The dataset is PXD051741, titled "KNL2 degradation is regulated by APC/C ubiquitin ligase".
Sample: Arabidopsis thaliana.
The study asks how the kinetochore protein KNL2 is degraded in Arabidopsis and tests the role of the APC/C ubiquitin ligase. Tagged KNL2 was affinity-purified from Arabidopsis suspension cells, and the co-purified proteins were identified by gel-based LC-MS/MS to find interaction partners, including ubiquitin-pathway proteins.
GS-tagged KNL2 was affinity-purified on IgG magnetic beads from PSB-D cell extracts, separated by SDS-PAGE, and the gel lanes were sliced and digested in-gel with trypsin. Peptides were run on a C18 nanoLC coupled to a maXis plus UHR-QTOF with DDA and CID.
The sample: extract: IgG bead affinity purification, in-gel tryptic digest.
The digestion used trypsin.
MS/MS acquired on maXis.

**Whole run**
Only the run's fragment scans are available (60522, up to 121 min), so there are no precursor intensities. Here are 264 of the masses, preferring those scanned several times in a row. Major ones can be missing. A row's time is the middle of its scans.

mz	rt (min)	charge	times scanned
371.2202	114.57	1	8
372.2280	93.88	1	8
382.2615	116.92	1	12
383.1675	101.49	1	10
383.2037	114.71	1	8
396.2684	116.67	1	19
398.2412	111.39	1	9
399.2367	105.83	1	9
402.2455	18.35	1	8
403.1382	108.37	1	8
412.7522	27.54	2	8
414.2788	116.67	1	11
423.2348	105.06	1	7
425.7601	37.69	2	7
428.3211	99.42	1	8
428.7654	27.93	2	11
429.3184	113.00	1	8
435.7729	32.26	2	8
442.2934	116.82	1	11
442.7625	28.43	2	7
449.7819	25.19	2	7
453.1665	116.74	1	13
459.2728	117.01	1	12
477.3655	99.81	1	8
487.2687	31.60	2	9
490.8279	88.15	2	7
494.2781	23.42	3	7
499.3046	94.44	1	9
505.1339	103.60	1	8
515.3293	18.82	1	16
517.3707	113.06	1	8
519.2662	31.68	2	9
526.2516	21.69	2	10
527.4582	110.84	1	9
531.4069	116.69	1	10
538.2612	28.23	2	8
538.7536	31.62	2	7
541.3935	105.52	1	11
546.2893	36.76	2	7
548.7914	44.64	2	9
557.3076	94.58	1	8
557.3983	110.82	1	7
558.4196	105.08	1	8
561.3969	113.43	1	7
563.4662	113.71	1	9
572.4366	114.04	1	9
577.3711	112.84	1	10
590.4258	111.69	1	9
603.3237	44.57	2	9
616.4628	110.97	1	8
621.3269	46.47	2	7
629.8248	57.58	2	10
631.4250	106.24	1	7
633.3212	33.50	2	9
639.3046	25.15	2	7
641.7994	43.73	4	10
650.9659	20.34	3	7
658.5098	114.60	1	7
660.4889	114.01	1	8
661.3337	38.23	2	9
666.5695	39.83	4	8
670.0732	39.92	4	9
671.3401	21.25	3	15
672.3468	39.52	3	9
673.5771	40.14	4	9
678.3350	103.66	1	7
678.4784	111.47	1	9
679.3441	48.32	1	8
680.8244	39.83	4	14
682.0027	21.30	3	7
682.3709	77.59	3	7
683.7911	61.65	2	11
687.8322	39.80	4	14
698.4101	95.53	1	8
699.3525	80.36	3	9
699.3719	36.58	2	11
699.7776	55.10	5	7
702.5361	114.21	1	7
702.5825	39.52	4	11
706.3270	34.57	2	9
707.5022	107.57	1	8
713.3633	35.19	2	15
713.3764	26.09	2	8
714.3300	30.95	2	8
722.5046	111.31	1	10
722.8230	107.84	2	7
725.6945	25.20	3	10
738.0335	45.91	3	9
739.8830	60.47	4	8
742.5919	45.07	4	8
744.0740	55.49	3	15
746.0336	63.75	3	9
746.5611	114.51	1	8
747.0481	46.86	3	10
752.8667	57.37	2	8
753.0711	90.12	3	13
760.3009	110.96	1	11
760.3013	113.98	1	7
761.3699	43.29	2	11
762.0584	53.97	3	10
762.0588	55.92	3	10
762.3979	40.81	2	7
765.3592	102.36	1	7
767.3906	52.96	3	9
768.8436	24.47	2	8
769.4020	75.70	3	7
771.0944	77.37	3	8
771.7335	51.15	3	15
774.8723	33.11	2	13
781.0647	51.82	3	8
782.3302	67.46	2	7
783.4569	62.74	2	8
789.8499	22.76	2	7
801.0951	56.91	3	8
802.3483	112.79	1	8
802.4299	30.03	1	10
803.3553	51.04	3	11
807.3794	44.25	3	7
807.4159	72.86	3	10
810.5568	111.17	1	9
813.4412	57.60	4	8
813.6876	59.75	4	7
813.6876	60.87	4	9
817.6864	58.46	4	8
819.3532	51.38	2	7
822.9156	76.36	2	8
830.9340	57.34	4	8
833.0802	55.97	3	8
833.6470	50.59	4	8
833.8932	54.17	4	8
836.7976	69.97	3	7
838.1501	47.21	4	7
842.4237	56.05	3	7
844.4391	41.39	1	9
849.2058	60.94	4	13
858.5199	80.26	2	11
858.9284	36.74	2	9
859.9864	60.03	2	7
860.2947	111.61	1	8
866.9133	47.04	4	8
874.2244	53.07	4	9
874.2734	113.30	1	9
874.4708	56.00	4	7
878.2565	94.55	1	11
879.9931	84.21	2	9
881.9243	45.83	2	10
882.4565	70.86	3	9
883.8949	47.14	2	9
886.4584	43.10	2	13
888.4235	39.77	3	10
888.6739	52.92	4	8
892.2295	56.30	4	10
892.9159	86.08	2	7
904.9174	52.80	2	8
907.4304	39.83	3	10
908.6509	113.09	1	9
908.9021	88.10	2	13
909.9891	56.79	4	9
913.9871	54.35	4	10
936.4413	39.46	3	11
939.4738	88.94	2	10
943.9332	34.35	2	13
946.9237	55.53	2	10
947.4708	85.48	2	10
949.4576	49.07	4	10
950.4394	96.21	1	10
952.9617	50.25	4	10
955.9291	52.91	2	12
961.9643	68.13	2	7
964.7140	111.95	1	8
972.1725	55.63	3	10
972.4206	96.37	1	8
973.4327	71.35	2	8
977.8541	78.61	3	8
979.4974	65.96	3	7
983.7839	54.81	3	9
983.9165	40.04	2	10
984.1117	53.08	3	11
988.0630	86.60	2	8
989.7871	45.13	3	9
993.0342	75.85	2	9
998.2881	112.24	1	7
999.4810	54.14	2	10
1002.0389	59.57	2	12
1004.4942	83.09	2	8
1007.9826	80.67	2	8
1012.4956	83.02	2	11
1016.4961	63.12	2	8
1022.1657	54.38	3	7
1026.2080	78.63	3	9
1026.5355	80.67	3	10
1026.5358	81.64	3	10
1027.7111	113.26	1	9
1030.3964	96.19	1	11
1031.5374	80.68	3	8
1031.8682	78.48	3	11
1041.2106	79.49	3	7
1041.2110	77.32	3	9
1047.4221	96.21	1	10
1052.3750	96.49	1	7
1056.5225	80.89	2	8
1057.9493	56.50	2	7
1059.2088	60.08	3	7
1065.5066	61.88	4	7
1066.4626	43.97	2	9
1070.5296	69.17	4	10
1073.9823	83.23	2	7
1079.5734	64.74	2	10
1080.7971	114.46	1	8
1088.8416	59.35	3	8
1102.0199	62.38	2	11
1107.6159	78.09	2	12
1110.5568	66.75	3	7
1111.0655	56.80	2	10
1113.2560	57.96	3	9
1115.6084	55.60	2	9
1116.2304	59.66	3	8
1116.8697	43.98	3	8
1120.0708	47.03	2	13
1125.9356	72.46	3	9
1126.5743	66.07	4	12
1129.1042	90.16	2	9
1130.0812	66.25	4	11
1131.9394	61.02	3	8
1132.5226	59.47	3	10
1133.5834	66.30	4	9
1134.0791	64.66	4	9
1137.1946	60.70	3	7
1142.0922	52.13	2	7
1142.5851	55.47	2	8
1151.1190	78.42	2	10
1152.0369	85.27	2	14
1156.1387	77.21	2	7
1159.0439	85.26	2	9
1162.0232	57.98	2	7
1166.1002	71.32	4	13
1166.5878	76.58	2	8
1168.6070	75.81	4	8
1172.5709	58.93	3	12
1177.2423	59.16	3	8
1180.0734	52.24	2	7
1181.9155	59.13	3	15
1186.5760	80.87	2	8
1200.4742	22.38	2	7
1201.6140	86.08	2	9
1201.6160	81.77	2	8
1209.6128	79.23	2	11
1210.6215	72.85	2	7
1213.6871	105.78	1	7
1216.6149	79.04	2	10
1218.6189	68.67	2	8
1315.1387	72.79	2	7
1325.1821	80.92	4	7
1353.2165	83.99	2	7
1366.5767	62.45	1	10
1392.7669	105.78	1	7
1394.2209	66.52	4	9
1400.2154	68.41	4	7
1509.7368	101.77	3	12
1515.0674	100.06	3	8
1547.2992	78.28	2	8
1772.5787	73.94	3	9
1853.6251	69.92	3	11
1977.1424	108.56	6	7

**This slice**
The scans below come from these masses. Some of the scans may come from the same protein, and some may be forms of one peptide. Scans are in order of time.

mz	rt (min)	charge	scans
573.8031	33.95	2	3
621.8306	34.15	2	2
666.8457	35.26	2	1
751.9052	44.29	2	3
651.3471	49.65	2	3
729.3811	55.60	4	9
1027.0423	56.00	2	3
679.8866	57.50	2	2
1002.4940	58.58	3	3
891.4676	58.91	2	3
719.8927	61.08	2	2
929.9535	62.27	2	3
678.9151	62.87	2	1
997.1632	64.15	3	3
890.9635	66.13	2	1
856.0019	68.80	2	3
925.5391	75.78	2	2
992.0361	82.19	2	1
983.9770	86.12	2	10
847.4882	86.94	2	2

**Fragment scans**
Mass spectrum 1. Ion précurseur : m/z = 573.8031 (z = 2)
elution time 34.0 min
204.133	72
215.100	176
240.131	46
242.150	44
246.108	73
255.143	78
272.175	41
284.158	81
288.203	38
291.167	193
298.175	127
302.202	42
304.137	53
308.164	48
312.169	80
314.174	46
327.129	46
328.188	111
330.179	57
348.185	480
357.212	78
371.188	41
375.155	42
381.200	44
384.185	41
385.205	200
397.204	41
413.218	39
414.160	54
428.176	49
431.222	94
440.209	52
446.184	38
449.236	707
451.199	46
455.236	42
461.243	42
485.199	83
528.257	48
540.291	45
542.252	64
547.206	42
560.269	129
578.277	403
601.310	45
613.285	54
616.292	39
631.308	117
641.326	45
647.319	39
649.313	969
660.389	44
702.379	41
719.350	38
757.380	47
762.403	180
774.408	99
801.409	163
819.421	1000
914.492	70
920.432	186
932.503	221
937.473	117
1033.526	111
Likeliest peptide: DVIGIAETGSGK (prob. 0.90)
Source protein: DEAD-box ATP-dependent RNA helicase 21 (RH21, P93008)
Labelled peaks: 204.133 y2, 291.167 y3, 348.185 y4, 449.236 y5, 578.277 y6, 649.313 y7, 762.403 y8, 819.421 y9, 932.503 y10, 215.100 b2, 328.188 b3, 385.205 b4, 330.179 y4-H2O, 431.222 y5-H2O, 560.269 y6-H2O, 631.308 y7-H2O, 801.409 y9-H2O, 914.492 y10-H2O, 357.212 a4, 242.150 int. GIA, 246.108 int. TGS

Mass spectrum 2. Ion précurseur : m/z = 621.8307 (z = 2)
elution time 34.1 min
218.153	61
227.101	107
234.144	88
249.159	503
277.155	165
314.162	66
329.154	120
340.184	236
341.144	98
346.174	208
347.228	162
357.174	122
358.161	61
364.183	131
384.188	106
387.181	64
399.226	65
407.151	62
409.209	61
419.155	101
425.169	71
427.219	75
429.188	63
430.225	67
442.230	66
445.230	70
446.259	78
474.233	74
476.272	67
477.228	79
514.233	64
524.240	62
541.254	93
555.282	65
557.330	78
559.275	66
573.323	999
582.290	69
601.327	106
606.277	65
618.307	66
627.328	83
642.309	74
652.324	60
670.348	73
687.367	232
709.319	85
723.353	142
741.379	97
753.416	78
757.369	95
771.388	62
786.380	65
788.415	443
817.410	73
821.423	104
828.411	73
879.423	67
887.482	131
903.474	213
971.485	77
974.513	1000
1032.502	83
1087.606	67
Likeliest peptide: LPESEVAALDAK (prob. 0.90)
Source protein: Uncharacterized protein (AXX17_At2g15340, A0A178VVV6)
Labelled peaks: 218.153 y2, 446.259 y4, 903.474 y9, 1032.502 y10, 340.184 b3, 427.219 b4, 409.209 b4-H2O

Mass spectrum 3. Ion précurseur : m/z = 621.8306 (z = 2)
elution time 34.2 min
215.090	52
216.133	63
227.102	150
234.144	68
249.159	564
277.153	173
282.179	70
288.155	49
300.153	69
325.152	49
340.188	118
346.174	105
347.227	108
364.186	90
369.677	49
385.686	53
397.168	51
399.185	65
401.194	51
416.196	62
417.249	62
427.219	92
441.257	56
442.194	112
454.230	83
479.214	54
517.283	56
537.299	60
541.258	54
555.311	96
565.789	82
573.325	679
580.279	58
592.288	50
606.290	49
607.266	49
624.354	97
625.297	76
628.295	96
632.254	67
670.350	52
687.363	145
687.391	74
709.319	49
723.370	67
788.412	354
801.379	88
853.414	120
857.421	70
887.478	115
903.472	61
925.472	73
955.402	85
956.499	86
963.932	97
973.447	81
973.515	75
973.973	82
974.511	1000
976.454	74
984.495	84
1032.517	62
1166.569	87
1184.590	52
The same precursor as scan 2 and at about the same time. Recurring here: that scan's b3, b4, y9 and y10.
Likeliest peptide: LPESEVAALDAK (prob. 0.90)
Source protein: Uncharacterized protein (AXX17_At2g15340, A0A178VVV6)
Labelled peaks: 687.391 y7, 903.472 y9, 1032.517 y10, 340.188 b3, 427.219 b4

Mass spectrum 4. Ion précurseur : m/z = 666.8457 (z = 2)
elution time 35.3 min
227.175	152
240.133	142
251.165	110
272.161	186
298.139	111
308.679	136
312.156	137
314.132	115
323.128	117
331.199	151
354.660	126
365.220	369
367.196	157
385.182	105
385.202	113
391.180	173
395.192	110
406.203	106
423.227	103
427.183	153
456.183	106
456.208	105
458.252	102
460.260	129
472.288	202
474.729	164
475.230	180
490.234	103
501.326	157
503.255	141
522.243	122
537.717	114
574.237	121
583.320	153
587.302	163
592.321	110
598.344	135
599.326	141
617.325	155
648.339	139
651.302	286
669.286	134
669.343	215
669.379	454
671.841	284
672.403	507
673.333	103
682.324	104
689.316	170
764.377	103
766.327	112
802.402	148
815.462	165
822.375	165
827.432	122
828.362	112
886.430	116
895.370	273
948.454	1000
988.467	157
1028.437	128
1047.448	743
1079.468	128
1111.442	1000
Likeliest peptide: AISLPSSPQNYR (prob. 0.90)
Source protein: Uncharacterized protein F14P22.230 (F14P22.230, Q9M2F3)
Labelled peaks: 764.377 y6, 948.454 y8, 474.729 y8^2, 272.161 b3, 475.230 y8^2+i

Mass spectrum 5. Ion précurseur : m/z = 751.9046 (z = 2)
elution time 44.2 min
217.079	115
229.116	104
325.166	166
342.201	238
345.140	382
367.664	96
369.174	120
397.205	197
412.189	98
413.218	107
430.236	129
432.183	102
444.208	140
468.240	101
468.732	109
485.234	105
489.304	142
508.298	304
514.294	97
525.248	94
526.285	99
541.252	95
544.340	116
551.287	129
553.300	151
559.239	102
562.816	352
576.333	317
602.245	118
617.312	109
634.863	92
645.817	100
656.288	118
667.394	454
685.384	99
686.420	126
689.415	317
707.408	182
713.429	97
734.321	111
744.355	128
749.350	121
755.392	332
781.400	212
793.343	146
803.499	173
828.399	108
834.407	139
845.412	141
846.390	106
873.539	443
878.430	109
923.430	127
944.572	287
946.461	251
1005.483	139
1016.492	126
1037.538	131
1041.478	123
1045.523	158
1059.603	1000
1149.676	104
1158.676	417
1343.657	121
Likeliest peptide: SEQVDAALLSTQLK (prob. 0.99)
Source protein: Vesicle-fusing ATPase (NSF, Q9M0Y8)
Labelled peaks: 489.304 y4, 576.333 y5, 689.415 y6, 873.539 y8, 944.572 y9, 1059.603 y10, 1158.676 y11, 217.079 b2, 345.140 b3, 444.208 b4, 559.239 b5, 634.863 y12-H2O^2
Probably co-isolated: DLLIVTTGSQAEPR (2+, m/z 750.40): 229.116 b2, 342.201 b3, 845.412 y8, 946.461 y9, 1045.523 y10

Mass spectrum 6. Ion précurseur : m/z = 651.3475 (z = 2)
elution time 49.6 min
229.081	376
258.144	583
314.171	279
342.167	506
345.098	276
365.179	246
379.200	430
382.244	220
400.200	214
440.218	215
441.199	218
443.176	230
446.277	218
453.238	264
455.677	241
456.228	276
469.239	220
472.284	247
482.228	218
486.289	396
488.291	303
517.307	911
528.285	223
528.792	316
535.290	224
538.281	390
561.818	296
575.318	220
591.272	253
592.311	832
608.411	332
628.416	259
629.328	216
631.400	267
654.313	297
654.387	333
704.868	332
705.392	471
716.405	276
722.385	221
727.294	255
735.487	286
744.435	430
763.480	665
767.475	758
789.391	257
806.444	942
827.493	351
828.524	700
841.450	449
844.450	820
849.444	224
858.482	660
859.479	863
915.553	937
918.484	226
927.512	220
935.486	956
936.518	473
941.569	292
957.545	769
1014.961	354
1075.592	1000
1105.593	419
Likeliest peptide: VEHTLFEWLK (prob. 0.90)
Source protein: ER membrane protein complex subunit 1 (AT9943_LOCUS18901, A0A7G2FBW7)
Labelled peaks: 446.277 y3, 575.318 y4, 722.385 y5, 936.518 y7, 528.285 y8-H2O^2

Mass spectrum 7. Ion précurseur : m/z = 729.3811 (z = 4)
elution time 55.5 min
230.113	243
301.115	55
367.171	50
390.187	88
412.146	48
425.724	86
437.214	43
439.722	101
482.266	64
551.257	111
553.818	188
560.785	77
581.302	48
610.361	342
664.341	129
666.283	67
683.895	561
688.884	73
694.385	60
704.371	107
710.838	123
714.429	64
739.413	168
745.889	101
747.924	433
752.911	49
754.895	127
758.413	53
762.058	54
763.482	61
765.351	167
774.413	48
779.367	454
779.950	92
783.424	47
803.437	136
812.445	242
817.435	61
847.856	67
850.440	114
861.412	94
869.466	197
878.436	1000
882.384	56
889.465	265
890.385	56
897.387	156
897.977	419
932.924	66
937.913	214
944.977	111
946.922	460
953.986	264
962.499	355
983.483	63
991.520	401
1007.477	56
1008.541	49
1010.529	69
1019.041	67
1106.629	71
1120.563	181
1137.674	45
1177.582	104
Likeliest peptide: ELHGKANQAPLDIKDVPNDEVIPM[+15.9949]VR (prob. 0.60); alternatively other (prob. 0.40)
Source protein: Putative Athila retroelement ORF1 protein (At2g10670, Q9SKR9), if the peptide is right
Labelled peaks: 1019.041 y18^2, 437.214 b4, 878.436 b8, 439.722 b8^2, 758.413 b14^2, 762.058 b21^3, 1010.529 y18-NH3^2, 861.412 b8-NH3, 962.499 b18-NH3^2

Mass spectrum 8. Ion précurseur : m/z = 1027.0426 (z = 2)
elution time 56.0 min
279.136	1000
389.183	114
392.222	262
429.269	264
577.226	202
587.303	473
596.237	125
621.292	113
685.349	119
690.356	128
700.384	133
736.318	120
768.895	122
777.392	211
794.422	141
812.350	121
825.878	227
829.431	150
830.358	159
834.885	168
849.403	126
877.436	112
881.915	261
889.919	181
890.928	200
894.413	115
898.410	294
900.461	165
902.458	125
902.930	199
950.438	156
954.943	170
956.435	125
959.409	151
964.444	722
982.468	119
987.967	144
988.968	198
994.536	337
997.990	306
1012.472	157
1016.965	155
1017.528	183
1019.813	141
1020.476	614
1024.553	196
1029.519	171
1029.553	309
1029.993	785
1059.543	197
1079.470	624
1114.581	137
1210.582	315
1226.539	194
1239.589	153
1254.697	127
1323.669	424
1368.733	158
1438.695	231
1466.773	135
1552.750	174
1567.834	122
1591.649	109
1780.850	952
Likeliest peptide: ALATEAGANFISITGSTLTSK (prob. 0.90)
Source protein: P-loop containing nucleoside triphosphate hydrolases superfamily protein (At3g19740, F4JCC9)
Labelled peaks: 794.422 y8, 994.536 y10, 1254.697 y12, 1368.733 y13, 1567.834 y16, 685.349 b8, 1059.543 b11, 777.392 y8-NH3
Probably co-isolated: LINENGSIVNVAEIPDDLK (2+, m/z 1027.04): 587.303 y5, 700.384 y6, 829.431 y7, 900.461 y8, 1466.773 b14

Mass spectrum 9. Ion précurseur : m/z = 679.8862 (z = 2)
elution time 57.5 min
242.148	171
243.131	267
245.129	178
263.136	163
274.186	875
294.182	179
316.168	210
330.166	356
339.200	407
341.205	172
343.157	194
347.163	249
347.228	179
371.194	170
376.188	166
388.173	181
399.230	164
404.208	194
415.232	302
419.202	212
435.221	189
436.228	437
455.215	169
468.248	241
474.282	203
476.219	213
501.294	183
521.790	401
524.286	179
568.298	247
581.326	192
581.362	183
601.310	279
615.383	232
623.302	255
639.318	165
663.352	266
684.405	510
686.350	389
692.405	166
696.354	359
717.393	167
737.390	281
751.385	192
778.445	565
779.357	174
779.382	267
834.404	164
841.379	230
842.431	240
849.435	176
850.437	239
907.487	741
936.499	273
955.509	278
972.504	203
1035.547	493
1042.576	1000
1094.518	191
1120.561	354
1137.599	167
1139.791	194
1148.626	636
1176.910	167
Likeliest peptide: IPLQEYLLDVR (prob. 0.99)
Source protein: Pentatricopeptide repeat-containing protein At2g18940, chloroplastic (At2g18940, O64624)
Labelled peaks: 274.186 y2, 615.383 y5, 778.445 y6, 907.487 y7, 1035.547 y8, 1148.626 y9, 581.326 b5, 339.200 int. PLQ, 371.194 int. LQE, 468.248 int. PLQE

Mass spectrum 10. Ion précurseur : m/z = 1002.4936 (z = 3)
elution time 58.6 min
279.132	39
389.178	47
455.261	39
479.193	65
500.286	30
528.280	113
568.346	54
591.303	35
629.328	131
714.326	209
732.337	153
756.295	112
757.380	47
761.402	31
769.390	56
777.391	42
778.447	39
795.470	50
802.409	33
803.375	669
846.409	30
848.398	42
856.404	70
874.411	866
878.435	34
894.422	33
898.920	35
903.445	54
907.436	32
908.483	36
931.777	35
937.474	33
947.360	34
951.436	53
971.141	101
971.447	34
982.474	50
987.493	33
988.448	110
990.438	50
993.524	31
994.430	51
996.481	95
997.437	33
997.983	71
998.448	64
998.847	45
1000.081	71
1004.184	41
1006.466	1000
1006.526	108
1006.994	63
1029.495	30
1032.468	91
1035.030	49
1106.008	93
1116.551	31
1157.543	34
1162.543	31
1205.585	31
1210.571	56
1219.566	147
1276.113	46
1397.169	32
Likeliest peptide: VLNQLNLFSEDDVDSAAEALNDM[+15.9949]PIKK (prob. 0.60); alternatively other (prob. 0.40)
Source protein: Vesicle-fusing ATPase (NSF, Q9M0Y8), if the peptide is right
Labelled peaks: 1032.468 y19^2, 1106.008 y20^2, 1162.543 y21^2, 1219.566 y22^2, 1276.113 y23^2, 1397.169 y25^2, 931.777 y25^3, 455.261 b4, 568.346 b5, 795.470 b7, 1210.571 y22-H2O^2, 778.447 b7-NH3, 996.481 precursor-H2O^3

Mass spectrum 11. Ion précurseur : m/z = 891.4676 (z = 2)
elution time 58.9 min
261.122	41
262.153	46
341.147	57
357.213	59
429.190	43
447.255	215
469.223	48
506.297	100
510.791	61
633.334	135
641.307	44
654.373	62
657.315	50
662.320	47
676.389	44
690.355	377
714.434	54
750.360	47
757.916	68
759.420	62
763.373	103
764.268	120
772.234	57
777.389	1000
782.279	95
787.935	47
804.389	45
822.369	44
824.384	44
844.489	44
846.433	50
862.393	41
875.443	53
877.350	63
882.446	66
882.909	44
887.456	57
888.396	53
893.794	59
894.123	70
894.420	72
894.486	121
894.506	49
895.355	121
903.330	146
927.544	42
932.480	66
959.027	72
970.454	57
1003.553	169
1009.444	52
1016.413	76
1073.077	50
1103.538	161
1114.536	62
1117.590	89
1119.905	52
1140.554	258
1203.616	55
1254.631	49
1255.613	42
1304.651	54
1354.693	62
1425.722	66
Likeliest peptide: TALAATIGIDSDFPYVK (prob. 0.90)
Source protein: Vesicle-fusing ATPase (NSF, Q9M0Y8)
Labelled peaks: 506.297 y4, 970.454 y8, 1140.554 y10, 1354.693 y12, 1425.722 y13, 357.213 b4

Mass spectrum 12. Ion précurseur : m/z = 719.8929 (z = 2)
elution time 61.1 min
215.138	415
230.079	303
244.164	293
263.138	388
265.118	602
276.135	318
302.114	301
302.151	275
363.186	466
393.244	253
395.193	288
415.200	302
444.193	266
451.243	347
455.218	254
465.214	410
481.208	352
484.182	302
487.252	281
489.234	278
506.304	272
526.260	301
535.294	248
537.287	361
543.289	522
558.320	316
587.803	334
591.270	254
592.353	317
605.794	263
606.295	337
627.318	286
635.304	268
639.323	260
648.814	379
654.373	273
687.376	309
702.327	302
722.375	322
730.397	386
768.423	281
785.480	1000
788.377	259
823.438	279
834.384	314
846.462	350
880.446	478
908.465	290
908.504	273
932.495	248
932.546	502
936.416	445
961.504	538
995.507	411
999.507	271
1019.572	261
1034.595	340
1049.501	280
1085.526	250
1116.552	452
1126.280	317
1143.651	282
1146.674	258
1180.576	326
Likeliest peptide: EYLTFPVLLSEK (prob. 0.90)
Source protein: NHL domain-containing protein (EMB1974, F4JD91)
Labelled peaks: 363.186 y3, 785.480 y7, 393.244 y7^2, 932.546 y8, 1146.674 y10, 489.234 b4-H2O, 265.118 a2

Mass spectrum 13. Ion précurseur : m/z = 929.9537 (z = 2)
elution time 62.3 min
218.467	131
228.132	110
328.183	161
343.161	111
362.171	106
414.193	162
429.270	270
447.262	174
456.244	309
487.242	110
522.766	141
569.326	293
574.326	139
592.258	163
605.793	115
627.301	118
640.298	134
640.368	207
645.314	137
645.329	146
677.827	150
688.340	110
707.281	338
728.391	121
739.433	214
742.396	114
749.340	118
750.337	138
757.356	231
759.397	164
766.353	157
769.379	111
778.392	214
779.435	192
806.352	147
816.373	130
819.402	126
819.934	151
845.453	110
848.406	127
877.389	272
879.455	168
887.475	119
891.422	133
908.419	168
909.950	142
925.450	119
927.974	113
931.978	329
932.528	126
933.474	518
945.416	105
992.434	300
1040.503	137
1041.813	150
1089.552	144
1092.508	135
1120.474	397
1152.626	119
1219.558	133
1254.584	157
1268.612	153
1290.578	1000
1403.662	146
Likeliest peptide: DLVQIAVQDAVDSEDGGK (prob. 0.99)
Source protein: Uncharacterized protein (AXX17_At2g15340, A0A178VVV6)
Labelled peaks: 592.258 y6, 707.281 y7, 806.352 y8, 877.389 y9, 1120.474 y11, 1290.578 y13, 1403.662 y14, 328.183 b3, 456.244 b4, 569.326 b5, 640.368 b6, 739.433 b7, 1152.626 b11, 757.356 y15-H2O^2, 343.161 int. VQD

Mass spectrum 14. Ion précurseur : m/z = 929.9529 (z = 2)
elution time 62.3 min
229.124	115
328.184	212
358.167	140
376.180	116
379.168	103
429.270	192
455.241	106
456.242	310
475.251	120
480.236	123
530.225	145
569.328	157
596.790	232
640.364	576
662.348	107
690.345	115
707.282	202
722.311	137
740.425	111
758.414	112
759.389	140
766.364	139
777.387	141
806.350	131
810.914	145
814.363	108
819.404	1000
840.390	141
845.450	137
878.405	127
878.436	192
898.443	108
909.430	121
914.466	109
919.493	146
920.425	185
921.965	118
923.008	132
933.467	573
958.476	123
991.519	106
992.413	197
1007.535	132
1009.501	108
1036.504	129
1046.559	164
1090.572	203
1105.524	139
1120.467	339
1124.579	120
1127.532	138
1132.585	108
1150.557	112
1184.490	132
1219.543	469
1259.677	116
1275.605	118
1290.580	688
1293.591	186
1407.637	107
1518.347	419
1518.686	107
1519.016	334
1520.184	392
The same precursor as scan 13 and at about the same time. Shared peaks include that scan's b3, b4, b5, b6, y7, y8, y11 and y13.
Likeliest peptide: DLVQIAVQDAVDSEDGGK (prob. 0.99)
Source protein: Uncharacterized protein (AXX17_At2g15340, A0A178VVV6)
Labelled peaks: 376.180 y4, 707.282 y7, 806.350 y8, 992.413 y10, 1120.467 y11, 1219.543 y12, 1290.580 y13, 766.364 y15^2, 328.184 b3, 456.242 b4, 569.328 b5, 640.364 b6, 358.167 y4-H2O

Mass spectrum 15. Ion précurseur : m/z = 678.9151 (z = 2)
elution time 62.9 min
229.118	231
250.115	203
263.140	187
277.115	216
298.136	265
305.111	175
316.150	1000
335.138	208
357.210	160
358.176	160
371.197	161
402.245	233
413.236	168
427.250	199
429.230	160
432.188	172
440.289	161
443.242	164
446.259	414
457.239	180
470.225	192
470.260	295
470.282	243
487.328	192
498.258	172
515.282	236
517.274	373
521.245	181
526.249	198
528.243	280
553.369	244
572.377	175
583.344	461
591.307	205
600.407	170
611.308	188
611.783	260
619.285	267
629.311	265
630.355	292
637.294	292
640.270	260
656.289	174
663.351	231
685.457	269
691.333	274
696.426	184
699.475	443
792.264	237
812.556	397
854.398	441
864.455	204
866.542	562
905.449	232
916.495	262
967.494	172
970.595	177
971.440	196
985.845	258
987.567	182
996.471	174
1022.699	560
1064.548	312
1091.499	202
Likeliest peptide: YGNPIIVLNLIK (prob. 0.90)
Source protein: Phosphatidylinositol-3-phosphatase SAC1 (SAC1, Q7XZU3)
Labelled peaks: 487.328 y4, 600.407 y5, 699.475 y6, 812.556 y7, 1022.699 y9, 335.138 b3, 432.188 b4, 528.243 b5-NH3

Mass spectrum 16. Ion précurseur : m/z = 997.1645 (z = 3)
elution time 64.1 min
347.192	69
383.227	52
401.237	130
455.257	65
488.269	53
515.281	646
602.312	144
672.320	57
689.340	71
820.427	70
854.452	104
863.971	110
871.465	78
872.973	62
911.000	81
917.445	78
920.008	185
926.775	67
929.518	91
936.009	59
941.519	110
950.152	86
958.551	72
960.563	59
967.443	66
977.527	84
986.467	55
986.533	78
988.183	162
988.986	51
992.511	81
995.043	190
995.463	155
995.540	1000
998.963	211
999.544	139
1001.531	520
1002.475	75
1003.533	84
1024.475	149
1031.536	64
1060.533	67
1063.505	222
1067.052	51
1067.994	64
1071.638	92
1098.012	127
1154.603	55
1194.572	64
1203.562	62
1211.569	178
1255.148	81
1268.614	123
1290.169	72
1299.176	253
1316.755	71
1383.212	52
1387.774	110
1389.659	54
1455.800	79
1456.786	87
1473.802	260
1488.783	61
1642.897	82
Likeliest peptide: VLNQLNLFSEDDVDSAAEALNDMPIKK (prob. 0.60); alternatively other (prob. 0.40)
Source protein: Vesicle-fusing ATPase (NSF, Q9M0Y8), if the peptide is right
Labelled peaks: 958.551 y8, 1024.475 y19^2, 1098.012 y20^2, 1211.569 y22^2, 455.257 b4, 941.519 y8-NH3

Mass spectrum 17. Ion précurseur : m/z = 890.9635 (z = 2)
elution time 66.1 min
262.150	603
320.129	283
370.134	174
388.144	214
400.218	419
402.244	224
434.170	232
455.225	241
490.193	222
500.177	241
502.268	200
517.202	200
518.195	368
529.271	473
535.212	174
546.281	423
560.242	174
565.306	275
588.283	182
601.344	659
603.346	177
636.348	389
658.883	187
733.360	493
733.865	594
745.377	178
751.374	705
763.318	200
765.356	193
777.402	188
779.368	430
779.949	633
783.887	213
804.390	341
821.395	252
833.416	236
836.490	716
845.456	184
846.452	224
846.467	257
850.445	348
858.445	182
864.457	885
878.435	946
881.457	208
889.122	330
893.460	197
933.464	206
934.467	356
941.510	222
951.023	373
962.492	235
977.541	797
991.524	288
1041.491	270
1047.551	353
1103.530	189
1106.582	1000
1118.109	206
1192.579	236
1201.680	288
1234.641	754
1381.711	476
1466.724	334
Likeliest peptide: LTNAFQEIIDAYGVAR (prob. 0.99)
Source protein: V-type proton ATPase subunit a1 (VHA-a1, Q8RWZ7)
Labelled peaks: 402.244 y4, 565.306 y5, 636.348 y6, 751.374 y7, 864.457 y8, 977.541 y9, 1106.582 y10, 1234.641 y11, 1381.711 y12, 400.218 b4, 804.390 b7, 733.360 y7-H2O, 846.452 y8-H2O

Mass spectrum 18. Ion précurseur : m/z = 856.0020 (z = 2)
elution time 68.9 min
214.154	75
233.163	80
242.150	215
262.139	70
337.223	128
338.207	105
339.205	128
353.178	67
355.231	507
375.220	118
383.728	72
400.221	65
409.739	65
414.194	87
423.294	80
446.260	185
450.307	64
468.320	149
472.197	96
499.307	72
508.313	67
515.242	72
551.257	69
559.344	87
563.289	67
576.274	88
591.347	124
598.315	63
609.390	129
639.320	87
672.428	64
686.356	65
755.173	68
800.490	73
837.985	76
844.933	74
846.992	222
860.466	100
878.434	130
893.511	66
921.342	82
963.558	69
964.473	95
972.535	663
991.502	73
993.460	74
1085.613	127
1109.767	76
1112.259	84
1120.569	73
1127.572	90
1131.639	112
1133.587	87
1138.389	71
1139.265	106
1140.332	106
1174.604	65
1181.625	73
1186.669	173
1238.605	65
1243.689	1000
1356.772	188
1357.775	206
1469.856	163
Likeliest peptide: QLLIGTIGDQILALDK (prob. 0.99)
Source protein: ER membrane protein complex subunit 1 (AT9943_LOCUS18901, A0A7G2FBW7)
Labelled peaks: 262.139 y2, 375.220 y3, 446.260 y4, 559.344 y5, 672.428 y6, 800.490 y7, 972.535 y9, 1085.613 y10, 1186.669 y11, 1243.689 y12, 1356.772 y13, 1469.856 y14, 242.150 b2, 355.231 b3, 468.320 b4, 337.223 b3-H2O, 338.207 b3-NH3, 450.307 b4-H2O, 508.313 b5-NH3, 893.511 b9-H2O, 214.154 a2, 846.992 precursor-H2O^2, 1357.775 y13+i

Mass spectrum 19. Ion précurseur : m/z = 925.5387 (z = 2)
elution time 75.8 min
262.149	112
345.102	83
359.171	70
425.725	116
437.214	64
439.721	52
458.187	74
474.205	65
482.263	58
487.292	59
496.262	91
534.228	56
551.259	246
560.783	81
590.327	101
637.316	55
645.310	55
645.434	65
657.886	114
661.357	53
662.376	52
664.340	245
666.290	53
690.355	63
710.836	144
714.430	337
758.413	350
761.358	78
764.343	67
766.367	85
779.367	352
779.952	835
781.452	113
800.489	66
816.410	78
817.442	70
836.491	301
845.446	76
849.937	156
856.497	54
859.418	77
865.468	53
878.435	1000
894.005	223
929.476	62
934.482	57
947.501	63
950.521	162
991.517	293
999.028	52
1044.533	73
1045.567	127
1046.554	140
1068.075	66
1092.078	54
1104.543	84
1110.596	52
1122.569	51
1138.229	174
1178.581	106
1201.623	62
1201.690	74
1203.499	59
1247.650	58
Likeliest peptide: [-17.0265]-QLLIGTIGDQILALDKR (prob. 0.60); alternatively other (prob. 0.40)
Source protein: ER membrane protein complex subunit 1 (AT9943_LOCUS18901, A0A7G2FBW7), if the peptide is right
Labelled peaks: nothing assigned

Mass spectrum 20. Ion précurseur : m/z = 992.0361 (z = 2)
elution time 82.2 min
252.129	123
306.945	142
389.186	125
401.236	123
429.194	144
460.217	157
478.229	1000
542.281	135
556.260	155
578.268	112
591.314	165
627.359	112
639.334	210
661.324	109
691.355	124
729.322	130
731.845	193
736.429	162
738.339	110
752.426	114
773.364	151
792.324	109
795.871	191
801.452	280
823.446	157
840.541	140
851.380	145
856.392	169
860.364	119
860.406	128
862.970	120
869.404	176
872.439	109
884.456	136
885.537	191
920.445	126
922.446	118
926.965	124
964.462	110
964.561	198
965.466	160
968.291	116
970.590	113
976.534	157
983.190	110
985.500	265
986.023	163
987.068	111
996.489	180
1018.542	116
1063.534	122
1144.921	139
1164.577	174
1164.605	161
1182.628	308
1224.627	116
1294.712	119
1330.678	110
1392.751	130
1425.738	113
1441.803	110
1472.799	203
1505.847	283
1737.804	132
Likeliest peptide: EEGIIPLTDTLPIIPQAY (prob. 0.90)
Source protein: ER membrane protein complex subunit 1 (AT9943_LOCUS18901, A0A7G2FBW7)
Labelled peaks: 478.229 y4, 591.314 y5, 801.452 y7, 1441.803 y13, 429.194 b4, 542.281 b5, 639.334 b6, 752.426 b7, 1182.628 b11, 1392.751 b13, 1505.847 b14, 460.217 y4-H2O, 1164.605 b11-H2O

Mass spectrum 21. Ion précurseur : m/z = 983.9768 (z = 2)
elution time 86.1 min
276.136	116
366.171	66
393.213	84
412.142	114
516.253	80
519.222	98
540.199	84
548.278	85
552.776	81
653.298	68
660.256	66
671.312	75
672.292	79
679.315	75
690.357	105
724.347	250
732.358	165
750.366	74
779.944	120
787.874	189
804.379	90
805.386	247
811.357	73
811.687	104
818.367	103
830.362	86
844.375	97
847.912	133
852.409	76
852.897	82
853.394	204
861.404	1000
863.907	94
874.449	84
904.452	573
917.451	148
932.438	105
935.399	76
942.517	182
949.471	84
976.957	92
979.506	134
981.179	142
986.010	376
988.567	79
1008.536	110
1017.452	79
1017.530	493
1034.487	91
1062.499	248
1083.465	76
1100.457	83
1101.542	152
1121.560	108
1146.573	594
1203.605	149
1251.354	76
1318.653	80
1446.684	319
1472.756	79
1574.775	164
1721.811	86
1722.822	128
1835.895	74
Likeliest peptide: unassigned

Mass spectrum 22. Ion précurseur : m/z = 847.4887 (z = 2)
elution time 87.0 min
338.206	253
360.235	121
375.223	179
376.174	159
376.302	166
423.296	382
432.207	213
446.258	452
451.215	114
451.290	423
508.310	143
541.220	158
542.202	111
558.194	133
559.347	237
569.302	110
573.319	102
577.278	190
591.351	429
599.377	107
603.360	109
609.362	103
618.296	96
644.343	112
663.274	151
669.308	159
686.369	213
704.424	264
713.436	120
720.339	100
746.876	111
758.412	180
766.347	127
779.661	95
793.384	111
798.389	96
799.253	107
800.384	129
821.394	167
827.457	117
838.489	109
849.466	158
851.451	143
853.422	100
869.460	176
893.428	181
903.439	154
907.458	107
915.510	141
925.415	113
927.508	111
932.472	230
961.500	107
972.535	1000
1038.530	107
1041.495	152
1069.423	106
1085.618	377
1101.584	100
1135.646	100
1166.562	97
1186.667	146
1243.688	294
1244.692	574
Relative to scan 18, this peptide measures about 17.03 Da lighter. Recurring here: scan 18's y3, y4, y5, y9, y10, y11 and y12. Moved by the same mass: that scan's b3 to 338.206, b4 to 451.290.
Likeliest peptide: [-17.0265]-QLLIGTIGDQILALDK (prob. 0.99)
Source protein: ER membrane protein complex subunit 1 (AT9943_LOCUS18901, A0A7G2FBW7)
Labelled peaks: 375.223 y3, 446.258 y4, 559.347 y5, 915.510 y8, 972.535 y9, 1085.618 y10, 1186.667 y11, 1243.688 y12, 338.206 b3, 451.290 b4, 508.310 b5, 609.362 b6, 1135.646 b11, 591.351 b6-H2O, 704.424 b7-H2O, 423.296 a4, 838.489 precursor-H2O^2

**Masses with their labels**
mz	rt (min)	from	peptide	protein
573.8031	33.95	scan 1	DVIGIAETGSGK	RH21
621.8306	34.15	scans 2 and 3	LPESEVAALDAK	Uncharacterized protein (A0A178VVV6)
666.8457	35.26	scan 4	AISLPSSPQNYR	F14P22.230
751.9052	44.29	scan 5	SEQVDAALLSTQLK	NSF
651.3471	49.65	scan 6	VEHTLFEWLK	ER membrane protein complex subunit 1 (A0A7G2FBW7)
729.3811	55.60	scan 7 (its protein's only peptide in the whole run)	ELHGKANQAPLDIKDVPNDEVIPM[+15.9949]VR (uncertain)	Putative Athila retroelement ORF1 protein (Q9SKR9), if the peptide is right (rests on one peptide)
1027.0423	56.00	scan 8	ALATEAGANFISITGSTLTSK	P-loop containing nucleoside triphosphate hydrolases superfamily protein (F4JCC9)
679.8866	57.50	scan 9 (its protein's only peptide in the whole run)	IPLQEYLLDVR	At2g18940 (rests on one peptide)
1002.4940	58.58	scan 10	VLNQLNLFSEDDVDSAAEALNDM[+15.9949]PIKK (uncertain)	NSF, if the peptide is right
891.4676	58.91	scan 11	TALAATIGIDSDFPYVK	NSF
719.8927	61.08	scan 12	EYLTFPVLLSEK	NHL domain-containing protein (F4JD91)
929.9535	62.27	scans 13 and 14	DLVQIAVQDAVDSEDGGK	Uncharacterized protein (A0A178VVV6)
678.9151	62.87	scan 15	YGNPIIVLNLIK	SAC1
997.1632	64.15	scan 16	VLNQLNLFSEDDVDSAAEALNDMPIKK (uncertain)	NSF, if the peptide is right
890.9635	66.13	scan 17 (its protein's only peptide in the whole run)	LTNAFQEIIDAYGVAR	VHA-a1 (rests on one peptide)
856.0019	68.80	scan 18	QLLIGTIGDQILALDK	ER membrane protein complex subunit 1 (A0A7G2FBW7)
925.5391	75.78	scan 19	[-17.0265]-QLLIGTIGDQILALDKR (uncertain)	ER membrane protein complex subunit 1 (A0A7G2FBW7), if the peptide is right
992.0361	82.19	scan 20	EEGIIPLTDTLPIIPQAY	ER membrane protein complex subunit 1 (A0A7G2FBW7)
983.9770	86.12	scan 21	unassigned	-
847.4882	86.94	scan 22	[-17.0265]-QLLIGTIGDQILALDK	ER membrane protein complex subunit 1 (A0A7G2FBW7)

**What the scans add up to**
- Scans 2, 3, 13 and 14: 2 peptides of Uncharacterized protein (AXX17_At2g15340, A0A178VVV6). These scans cover residues 525-542 and 726-737 of its 952 residues.
- Scans 5 and 11: 2 peptides of Vesicle-fusing ATPase (NSF, Q9M0Y8). These scans cover residues 116-129 and 544-560 of its 742 residues. Scans 10 and 16 may belong here too.
- Scans 6, 18, 20 and 22: 3 peptides of ER membrane protein complex subunit 1 (AT9943_LOCUS18901, A0A7G2FBW7). These scans cover residues 985-994, 1400-1415 and 1432-1449 of its 1533 residues. Scan 19 may belong here too.